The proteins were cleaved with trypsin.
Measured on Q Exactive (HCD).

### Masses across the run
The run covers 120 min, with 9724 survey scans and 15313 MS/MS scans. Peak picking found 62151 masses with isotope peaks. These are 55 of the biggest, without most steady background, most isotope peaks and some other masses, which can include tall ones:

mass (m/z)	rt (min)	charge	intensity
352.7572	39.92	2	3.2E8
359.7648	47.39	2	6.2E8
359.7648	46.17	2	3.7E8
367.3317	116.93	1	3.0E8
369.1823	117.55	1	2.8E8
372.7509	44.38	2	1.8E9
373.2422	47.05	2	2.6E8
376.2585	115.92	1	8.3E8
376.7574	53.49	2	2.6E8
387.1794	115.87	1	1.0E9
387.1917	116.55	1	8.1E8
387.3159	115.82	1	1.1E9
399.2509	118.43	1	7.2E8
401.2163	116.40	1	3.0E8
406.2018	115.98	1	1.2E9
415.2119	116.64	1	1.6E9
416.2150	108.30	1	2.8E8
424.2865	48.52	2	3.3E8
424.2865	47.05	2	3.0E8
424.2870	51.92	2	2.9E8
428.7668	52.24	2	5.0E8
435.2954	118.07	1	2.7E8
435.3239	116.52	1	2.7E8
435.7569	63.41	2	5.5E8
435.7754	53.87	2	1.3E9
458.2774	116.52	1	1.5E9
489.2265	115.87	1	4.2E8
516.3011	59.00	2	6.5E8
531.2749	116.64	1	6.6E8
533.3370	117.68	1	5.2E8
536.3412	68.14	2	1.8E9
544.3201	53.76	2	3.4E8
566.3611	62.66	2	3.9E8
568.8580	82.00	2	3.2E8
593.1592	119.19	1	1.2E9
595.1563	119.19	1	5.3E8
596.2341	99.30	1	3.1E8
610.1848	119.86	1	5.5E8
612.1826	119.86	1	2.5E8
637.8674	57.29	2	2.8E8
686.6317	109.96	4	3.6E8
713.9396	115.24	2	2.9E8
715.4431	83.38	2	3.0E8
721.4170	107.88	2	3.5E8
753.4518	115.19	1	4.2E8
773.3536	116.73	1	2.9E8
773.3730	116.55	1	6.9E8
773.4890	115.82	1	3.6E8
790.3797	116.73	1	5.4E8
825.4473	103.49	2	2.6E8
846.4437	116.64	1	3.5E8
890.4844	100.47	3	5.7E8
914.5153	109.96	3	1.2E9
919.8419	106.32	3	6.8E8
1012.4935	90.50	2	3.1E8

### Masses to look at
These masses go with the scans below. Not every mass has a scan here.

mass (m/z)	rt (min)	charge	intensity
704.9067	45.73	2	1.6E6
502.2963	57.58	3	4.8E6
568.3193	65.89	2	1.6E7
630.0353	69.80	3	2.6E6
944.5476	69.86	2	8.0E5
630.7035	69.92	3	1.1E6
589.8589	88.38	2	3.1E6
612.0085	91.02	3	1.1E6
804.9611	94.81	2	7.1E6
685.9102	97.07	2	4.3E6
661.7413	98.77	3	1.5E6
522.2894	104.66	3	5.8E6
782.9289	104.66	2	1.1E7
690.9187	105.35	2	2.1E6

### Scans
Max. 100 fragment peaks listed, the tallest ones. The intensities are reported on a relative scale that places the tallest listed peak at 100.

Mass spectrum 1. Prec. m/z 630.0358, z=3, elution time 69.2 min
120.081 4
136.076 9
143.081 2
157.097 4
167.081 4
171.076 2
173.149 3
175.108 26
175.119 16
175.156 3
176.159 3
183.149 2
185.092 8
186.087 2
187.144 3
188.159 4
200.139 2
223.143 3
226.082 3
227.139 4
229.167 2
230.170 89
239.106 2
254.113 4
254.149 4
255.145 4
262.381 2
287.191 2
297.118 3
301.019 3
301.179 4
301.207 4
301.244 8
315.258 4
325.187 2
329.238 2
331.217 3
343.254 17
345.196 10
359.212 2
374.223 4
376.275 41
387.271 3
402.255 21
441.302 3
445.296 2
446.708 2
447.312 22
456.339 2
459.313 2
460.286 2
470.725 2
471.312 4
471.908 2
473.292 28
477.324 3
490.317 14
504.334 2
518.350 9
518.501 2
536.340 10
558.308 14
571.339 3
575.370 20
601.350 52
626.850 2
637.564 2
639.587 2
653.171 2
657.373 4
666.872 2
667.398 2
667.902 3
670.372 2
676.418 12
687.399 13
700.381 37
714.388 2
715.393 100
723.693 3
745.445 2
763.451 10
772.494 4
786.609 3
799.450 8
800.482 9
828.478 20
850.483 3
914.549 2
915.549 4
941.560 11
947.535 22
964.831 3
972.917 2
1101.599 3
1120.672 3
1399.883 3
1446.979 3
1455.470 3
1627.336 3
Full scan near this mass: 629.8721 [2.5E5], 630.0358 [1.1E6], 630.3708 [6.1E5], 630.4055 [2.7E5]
Identified fragments: y1 376.275; y2 447.312; y3 518.350; y4 575.370; y5 676.418; y6 763.451; y7 850.483; y8 947.535; b1 331.217; b2 402.255; b3 473.292; b4 601.350; b5 715.393; b6 828.478; b7 941.560; y6-H2O 745.445; a3 445.296; a5 687.399; a6 800.482; int AA 143.081; int PS-CO 157.097; int PS-H2O 167.081; int PS 185.092; intact tag 230.170
Rank 1: [TMT6plex]-TAAQNIIPSSTGAAK[TMT6plex]
Confidence: very strong

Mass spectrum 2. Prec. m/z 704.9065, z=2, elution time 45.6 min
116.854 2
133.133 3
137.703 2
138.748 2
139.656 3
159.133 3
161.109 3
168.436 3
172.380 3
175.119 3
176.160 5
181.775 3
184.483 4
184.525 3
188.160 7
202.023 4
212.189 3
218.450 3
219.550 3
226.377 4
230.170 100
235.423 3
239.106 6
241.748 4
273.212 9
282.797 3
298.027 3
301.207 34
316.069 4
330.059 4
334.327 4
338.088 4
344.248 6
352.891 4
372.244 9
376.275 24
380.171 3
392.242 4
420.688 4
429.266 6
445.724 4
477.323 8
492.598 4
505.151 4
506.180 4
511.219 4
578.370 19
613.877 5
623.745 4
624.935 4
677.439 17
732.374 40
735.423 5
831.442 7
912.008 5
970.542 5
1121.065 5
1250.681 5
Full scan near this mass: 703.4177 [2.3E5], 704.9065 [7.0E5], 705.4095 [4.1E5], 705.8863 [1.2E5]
Identified fragments: y1 376.275; y2 477.323; y3 578.370; y4 677.439; b1 301.207; b2 372.244; b3 429.266; b6 732.374; b7 831.442; a1 273.212; a2 344.248; intact tag 230.170
Rank 1: [TMT6plex]-AAGTSDVTTK[TMT6plex]
Confidence: strong

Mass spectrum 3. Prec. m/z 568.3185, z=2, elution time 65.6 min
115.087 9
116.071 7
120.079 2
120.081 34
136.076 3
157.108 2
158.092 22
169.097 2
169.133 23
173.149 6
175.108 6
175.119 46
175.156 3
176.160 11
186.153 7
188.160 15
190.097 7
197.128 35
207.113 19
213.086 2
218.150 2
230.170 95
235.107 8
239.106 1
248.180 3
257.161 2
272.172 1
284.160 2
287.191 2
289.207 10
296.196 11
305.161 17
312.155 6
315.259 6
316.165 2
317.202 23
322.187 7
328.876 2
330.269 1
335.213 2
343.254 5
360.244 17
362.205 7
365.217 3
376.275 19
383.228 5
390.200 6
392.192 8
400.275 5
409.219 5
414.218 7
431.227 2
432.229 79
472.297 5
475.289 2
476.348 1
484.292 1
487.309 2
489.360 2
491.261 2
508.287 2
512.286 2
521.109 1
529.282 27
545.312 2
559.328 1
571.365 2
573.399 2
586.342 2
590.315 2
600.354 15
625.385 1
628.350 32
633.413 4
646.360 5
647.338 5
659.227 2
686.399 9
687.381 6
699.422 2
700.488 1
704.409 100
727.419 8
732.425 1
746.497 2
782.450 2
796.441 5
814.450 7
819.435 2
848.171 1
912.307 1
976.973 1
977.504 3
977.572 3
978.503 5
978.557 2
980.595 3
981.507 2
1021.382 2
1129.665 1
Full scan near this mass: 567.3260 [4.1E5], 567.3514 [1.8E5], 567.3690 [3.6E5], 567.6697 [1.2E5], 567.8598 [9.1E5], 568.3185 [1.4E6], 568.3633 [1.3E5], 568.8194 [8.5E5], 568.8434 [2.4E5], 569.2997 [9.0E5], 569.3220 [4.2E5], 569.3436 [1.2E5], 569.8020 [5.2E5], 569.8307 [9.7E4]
Identified fragments: y1 175.119; y2 322.187; y3 409.219; y4 508.287; y6 704.409; y7 819.435; b1 317.202; b2 432.229; b3 529.282; b4 628.350; b5 727.419; b6 814.450; y1-H2O 157.108; y1-NH3 158.092; y2-NH3 305.161; y3-NH3 392.192; y4-NH3 491.261; y6-H2O 686.399; y6-NH3 687.381; b2-H2O 414.218; b6-H2O 796.441; a1 289.207; a4 600.354; a5 699.422; int PV-CO 169.133; int PV 197.128; int SF-CO 207.113; int DP 213.086; int SF 235.107; int PVV 296.196; int DPV 312.155; int PVVS 383.228; Imm-F 120.081; intact tag 230.170
Rank 1: [TMT6plex]-SDPVVSFR
Confidence: very strong

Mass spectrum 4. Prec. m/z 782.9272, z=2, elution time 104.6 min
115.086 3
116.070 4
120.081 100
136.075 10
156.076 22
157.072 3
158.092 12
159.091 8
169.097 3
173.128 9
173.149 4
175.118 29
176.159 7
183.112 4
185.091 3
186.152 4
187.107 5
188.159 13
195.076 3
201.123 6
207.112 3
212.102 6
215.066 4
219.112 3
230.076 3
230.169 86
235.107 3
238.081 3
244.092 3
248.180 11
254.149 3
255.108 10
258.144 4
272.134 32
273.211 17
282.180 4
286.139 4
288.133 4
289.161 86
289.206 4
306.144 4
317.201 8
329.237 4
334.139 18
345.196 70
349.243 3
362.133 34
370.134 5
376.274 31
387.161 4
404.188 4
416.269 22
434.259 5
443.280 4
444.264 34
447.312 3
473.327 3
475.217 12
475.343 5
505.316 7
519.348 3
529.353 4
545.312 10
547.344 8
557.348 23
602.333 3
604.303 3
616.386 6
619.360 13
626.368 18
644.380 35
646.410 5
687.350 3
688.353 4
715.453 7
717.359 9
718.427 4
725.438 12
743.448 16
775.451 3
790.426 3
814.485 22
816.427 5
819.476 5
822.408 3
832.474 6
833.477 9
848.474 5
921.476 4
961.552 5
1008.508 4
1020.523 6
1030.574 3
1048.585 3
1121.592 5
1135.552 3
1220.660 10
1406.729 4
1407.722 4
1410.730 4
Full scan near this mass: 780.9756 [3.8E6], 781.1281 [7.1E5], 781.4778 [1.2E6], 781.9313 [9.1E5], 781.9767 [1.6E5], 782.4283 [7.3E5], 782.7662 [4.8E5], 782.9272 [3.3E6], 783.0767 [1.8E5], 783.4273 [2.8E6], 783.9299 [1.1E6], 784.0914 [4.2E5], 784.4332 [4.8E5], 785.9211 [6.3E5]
Identified fragments: y1 175.118; y2 289.161; y3 404.188; y5 604.303; y7 822.408; y8 921.476; y9 1008.508; y10 1121.592; y11 1220.660; b1 345.196; b2 444.264; b3 557.348; b4 644.380; b5 743.448; b6 814.485; b7 961.552; b8 1048.585; y1-NH3 158.092; y2-NH3 272.134; y3-NH3 387.161; b4-H2O 626.368; b5-H2O 725.438; b8-H2O 1030.574; a1 317.201; a2 416.269; a3 529.353; a4 616.386; a5 715.453; int SV-H2O 169.097; int LS-CO 173.128; int LS-H2O 183.112; int SV 187.107; int LS 201.123; int FS-CO 207.112; int AF 219.112; int DN 230.076; int FS 235.107; int SVA 258.144; int AFS-H2O 288.133; int AFS 306.144; Imm-F 120.081; intact tag 230.169
Rank 1: [TMT6plex]-DVLSVAFSLDNR
Confidence: very strong

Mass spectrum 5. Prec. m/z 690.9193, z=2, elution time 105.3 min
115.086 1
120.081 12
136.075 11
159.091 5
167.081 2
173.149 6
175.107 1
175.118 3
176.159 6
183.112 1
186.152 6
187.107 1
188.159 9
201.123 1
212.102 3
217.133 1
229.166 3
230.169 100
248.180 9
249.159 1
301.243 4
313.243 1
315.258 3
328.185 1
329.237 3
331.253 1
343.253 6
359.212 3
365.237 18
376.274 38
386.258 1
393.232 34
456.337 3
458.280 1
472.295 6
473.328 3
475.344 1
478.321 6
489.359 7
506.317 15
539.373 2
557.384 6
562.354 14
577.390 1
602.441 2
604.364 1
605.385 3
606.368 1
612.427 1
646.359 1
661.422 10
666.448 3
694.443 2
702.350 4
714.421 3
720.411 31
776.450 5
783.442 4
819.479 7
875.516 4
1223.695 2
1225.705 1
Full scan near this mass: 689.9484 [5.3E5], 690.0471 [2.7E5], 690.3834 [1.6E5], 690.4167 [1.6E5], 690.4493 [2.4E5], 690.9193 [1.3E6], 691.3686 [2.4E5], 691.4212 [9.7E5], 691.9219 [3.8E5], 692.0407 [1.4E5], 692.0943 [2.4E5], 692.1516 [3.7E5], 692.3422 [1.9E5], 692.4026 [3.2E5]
Identified fragments: y1 376.274; y2 562.354; y3 661.422; y4 776.450; y5 875.516; b1 393.232; b2 506.317; b3 605.385; b4 720.411; b5 819.479; a1 365.237; a2 478.321; a3 577.390; int IVD 328.185; Imm-Y 136.075; Imm-W 159.091; intact tag 230.169
Rank 1: [TMT6plex]-YIVDVWK[TMT6plex]
Confidence: strong

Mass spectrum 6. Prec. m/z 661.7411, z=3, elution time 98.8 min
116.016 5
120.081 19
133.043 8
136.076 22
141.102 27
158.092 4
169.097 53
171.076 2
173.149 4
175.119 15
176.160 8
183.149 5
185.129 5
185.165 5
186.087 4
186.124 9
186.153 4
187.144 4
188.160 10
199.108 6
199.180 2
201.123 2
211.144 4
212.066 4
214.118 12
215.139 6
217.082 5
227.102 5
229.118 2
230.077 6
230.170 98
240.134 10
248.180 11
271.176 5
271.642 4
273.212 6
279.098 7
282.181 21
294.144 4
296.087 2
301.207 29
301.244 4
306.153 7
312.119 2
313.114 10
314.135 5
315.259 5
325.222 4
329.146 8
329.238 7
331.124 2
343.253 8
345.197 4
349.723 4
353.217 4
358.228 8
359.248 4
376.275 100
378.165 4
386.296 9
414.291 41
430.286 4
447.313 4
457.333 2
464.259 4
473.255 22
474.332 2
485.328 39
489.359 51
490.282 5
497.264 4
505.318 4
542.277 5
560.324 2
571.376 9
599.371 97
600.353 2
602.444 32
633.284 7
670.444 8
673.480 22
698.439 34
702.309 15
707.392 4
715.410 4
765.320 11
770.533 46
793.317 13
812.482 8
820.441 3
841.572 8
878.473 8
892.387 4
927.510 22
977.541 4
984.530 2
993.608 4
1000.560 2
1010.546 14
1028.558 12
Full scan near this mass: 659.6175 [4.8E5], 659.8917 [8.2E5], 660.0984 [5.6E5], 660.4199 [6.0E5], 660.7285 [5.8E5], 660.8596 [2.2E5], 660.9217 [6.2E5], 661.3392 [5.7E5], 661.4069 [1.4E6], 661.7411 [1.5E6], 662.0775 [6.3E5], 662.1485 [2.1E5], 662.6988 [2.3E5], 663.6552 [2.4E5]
Identified fragments: y1 376.275; y2 489.359; y3 602.444; y4 673.480; y5 770.533; y6 841.572; b1 301.207; b2 414.291; b3 485.328; b4 599.371; b5 698.439; b6 812.482; b7 927.510; b8 1028.558; y1-NH3 359.248; b8-H2O 1010.546; a1 273.212; a2 386.296; a3 457.333; a4 571.376; a5 670.444; a8 1000.560; int AP-CO 141.102; int AN-CO 158.092; int AP 169.097; int IA 185.129; int AN 186.087; int NV-CO 186.124; int TI-CO 187.144; int NV 214.118; int TI 215.139; int DT 217.082; int ND 230.077; int APA 240.134; int IAP 282.181; int NDT-H2O 313.114; int VND 329.146; int NDT 331.124; int IAPA 353.217; intact tag 230.170
Rank 1: [TMT6plex]-AIANVNDTIAPALIK[TMT6plex] with an M+1 precursor
Confidence: very strong

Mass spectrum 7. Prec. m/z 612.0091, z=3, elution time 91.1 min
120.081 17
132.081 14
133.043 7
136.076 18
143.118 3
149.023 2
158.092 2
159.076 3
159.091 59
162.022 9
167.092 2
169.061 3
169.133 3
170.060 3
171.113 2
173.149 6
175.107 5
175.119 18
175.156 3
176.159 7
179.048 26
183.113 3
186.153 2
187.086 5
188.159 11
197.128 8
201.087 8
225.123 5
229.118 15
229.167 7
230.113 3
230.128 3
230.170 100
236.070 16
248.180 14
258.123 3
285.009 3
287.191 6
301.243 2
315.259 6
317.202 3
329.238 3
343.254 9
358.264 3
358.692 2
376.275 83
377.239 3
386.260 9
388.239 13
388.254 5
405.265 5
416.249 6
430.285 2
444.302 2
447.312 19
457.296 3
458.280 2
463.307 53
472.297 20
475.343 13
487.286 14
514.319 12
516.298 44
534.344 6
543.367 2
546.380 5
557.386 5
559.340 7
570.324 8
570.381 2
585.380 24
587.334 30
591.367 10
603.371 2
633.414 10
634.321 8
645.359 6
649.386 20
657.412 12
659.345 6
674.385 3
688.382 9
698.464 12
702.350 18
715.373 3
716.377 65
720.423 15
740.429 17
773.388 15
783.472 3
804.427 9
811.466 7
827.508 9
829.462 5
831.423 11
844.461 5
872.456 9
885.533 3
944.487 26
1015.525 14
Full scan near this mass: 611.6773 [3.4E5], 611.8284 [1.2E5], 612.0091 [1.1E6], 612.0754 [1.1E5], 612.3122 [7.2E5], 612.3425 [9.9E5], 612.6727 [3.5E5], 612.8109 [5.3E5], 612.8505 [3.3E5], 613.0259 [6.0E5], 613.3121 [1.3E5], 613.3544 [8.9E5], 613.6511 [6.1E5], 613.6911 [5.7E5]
Identified fragments: y1 376.275; y2 463.307; y3 649.386; y4 720.423; b4 587.334; b5 716.377; b6 829.462; b7 944.487; b8 1015.525; y1-H2O 358.264; y10-NH3^2+ 659.345; a4 559.340; a5 688.382; Imm-W 159.091; intact tag 230.170
Rank 1: [TMT6plex]-AAQSEIDAVAWSK[TMT6plex]
Confidence: very strong

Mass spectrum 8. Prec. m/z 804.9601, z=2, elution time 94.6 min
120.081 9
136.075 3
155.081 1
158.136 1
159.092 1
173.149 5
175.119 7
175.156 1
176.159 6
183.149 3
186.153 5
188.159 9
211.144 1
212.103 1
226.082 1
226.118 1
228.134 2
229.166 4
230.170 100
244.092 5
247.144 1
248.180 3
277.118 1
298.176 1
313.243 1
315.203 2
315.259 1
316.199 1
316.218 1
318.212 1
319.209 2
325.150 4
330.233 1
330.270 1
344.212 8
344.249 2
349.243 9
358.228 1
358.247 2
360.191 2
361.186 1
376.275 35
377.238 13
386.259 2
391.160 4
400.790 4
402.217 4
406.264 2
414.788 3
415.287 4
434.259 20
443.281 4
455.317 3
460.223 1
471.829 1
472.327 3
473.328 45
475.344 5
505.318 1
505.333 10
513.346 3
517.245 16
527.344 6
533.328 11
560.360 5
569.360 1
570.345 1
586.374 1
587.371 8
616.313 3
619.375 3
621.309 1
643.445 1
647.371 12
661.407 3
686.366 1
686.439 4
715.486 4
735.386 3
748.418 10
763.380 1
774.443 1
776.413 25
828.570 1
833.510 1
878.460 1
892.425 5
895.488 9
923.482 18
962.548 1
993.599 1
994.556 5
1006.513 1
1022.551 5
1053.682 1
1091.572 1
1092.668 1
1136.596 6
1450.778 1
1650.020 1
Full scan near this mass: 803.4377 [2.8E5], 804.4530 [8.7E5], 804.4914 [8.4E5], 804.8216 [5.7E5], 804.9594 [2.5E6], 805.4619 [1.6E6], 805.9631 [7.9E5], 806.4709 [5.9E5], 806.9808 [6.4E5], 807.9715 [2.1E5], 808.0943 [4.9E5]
Identified fragments: y1 376.275; y2 473.328; y3 587.371; y4 686.439; y5 833.510; y6 962.548; b1 377.238; b2 434.259; b3 533.328; b4 647.371; b5 776.413; b6 923.482; b7 1022.551; b8 1136.596; y2-H2O 455.317; y3-H2O 569.360; y3-NH3 570.345; a1 349.243; a2 406.264; a3 505.333; a4 619.375; a5 748.418; a6 895.488; a7 994.556; int NP 212.103; int NE-H2O 226.082; int NE 244.092; int FV 247.144; int EF 277.118; int FVN 361.186; int NEF 391.160; Imm-F 120.081; intact tag 230.170
Rank 1: [TMT6plex]-FGVNEFVNPK[TMT6plex]
Confidence: very strong

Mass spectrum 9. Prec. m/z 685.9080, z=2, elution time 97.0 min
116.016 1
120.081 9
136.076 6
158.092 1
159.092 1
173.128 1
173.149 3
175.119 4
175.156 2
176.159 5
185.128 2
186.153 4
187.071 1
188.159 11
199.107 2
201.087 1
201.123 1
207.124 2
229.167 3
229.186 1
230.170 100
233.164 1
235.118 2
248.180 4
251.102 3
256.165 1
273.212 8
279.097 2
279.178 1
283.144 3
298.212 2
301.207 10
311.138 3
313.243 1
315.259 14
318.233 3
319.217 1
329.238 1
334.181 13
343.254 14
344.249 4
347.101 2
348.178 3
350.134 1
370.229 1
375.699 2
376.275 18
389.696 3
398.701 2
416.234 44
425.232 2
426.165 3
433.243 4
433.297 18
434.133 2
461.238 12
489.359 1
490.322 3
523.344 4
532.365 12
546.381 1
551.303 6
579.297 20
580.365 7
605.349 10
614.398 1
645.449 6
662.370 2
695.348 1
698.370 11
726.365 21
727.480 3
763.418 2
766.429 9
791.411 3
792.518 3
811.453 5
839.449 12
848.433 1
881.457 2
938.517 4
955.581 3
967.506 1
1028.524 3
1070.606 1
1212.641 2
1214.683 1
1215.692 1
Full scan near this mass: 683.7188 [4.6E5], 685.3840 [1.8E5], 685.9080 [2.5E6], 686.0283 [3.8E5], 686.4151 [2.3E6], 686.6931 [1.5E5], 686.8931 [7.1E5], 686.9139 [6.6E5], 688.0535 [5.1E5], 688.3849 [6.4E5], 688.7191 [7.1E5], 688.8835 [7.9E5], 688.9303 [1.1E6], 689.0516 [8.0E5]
Identified fragments: y1 376.275; y2 433.297; y3 532.365; y4 645.449; y5 792.518; y6 955.581; y7 1070.606; b1 301.207; b2 416.234; b3 579.297; b4 726.365; b5 839.449; b6 938.517; a1 273.212; a3 551.303; a4 698.370; a5 811.453; int DYF 426.165; Imm-F 120.081; Imm-Y 136.076; intact tag 230.170
Rank 1: [TMT6plex]-ADYFLVGK[TMT6plex]
Confidence: very strong

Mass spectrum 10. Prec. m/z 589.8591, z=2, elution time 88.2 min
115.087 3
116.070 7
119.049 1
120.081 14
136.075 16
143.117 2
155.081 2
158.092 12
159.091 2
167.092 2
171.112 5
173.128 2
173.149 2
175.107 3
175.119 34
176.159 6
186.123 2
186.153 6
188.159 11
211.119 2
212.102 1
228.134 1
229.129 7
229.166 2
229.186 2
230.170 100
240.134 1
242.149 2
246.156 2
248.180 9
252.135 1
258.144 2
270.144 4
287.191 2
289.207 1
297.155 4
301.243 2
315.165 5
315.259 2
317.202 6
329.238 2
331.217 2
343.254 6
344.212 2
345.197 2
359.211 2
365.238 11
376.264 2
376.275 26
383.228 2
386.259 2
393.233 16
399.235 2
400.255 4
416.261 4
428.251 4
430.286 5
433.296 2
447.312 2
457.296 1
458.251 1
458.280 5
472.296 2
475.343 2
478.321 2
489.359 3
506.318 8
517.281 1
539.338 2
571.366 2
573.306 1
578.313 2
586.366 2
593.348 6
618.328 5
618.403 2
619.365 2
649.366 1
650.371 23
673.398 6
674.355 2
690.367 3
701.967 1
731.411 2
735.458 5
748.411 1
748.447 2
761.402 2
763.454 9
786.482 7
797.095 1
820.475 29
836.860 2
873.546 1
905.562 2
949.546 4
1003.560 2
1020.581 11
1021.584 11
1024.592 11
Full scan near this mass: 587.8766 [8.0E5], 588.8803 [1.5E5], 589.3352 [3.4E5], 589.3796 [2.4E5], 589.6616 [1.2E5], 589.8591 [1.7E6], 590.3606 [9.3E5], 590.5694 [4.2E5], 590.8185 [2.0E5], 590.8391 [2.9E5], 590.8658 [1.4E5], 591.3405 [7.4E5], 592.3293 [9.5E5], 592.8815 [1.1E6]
Identified fragments: y1 175.119; y2 246.156; y4 416.261; y6 586.366; y7 673.398; y8 786.482; b1 393.233; b2 506.318; b3 593.348; b4 650.371; b5 763.454; b6 820.475; y1-NH3 158.092; y2-NH3 229.129; y4-NH3 399.235; a1 365.238; a2 478.321; a5 735.458; int GLG 228.134; int LSG-H2O 240.134; int GIA 242.149; int LSG 258.144; int SGLG 315.165; Imm-Y 136.075; intact tag 230.170
Rank 1: [TMT6plex]-YLSGLGIAR
Confidence: very strong

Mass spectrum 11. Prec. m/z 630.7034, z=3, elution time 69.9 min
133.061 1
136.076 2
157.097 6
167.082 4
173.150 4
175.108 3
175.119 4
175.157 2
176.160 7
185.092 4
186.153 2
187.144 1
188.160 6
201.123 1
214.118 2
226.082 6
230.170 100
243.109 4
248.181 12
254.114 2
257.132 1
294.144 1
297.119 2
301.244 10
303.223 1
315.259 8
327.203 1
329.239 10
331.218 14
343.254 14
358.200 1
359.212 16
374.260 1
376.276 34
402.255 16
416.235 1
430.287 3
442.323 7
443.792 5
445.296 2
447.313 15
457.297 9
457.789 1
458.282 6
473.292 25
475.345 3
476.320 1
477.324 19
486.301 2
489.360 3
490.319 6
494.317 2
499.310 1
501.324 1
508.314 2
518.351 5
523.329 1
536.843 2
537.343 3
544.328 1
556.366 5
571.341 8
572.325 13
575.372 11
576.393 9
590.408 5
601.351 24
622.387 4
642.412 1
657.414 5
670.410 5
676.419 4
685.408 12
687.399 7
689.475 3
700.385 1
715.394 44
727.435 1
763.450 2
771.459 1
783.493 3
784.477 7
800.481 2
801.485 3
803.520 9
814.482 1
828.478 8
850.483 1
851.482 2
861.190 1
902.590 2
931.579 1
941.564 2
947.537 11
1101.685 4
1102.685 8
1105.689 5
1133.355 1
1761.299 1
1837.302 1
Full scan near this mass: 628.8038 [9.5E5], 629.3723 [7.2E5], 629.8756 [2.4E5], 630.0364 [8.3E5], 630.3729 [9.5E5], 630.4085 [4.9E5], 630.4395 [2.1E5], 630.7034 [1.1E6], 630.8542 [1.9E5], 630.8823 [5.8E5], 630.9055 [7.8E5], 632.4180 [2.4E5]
Identified fragments: y1 376.276; y2 447.313; y3 518.351; y4 575.372; y5 676.419; y6 763.450; y7 850.483; y8 947.537; b1 331.218; b2 402.255; b3 473.292; b4 601.351; b5 715.394; b6 828.478; b7 941.564; y2-NH3 430.287; y3-NH3 501.324; a1 303.223; a2 374.260; a3 445.296; a5 687.399; a6 800.481; intact tag 230.170; a6 iso1 801.485; y7 iso1 851.482
Rank 1: [TMT6plex]-TAAQNIIPSSTGAAK[TMT6plex] with an M+2 precursor
Confidence: very strong

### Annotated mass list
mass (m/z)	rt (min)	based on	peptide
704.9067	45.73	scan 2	[TMT6plex]-AAGTSDVTTK[TMT6plex]
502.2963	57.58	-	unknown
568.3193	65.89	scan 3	[TMT6plex]-SDPVVSFR
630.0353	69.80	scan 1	[TMT6plex]-TAAQNIIPSSTGAAK[TMT6plex]
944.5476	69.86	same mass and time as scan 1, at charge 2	[TMT6plex]-TAAQNIIPSSTGAAK[TMT6plex]
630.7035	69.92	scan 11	[TMT6plex]-TAAQNIIPSSTGAAK[TMT6plex] with an M+2 precursor
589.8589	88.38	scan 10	[TMT6plex]-YLSGLGIAR
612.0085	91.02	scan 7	[TMT6plex]-AAQSEIDAVAWSK[TMT6plex]
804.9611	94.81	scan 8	[TMT6plex]-FGVNEFVNPK[TMT6plex]
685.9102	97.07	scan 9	[TMT6plex]-ADYFLVGK[TMT6plex]
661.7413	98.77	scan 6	[TMT6plex]-AIANVNDTIAPALIK[TMT6plex] with an M+1 precursor
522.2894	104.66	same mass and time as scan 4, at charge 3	[TMT6plex]-DVLSVAFSLDNR
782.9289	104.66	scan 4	[TMT6plex]-DVLSVAFSLDNR
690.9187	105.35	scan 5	[TMT6plex]-YIVDVWK[TMT6plex]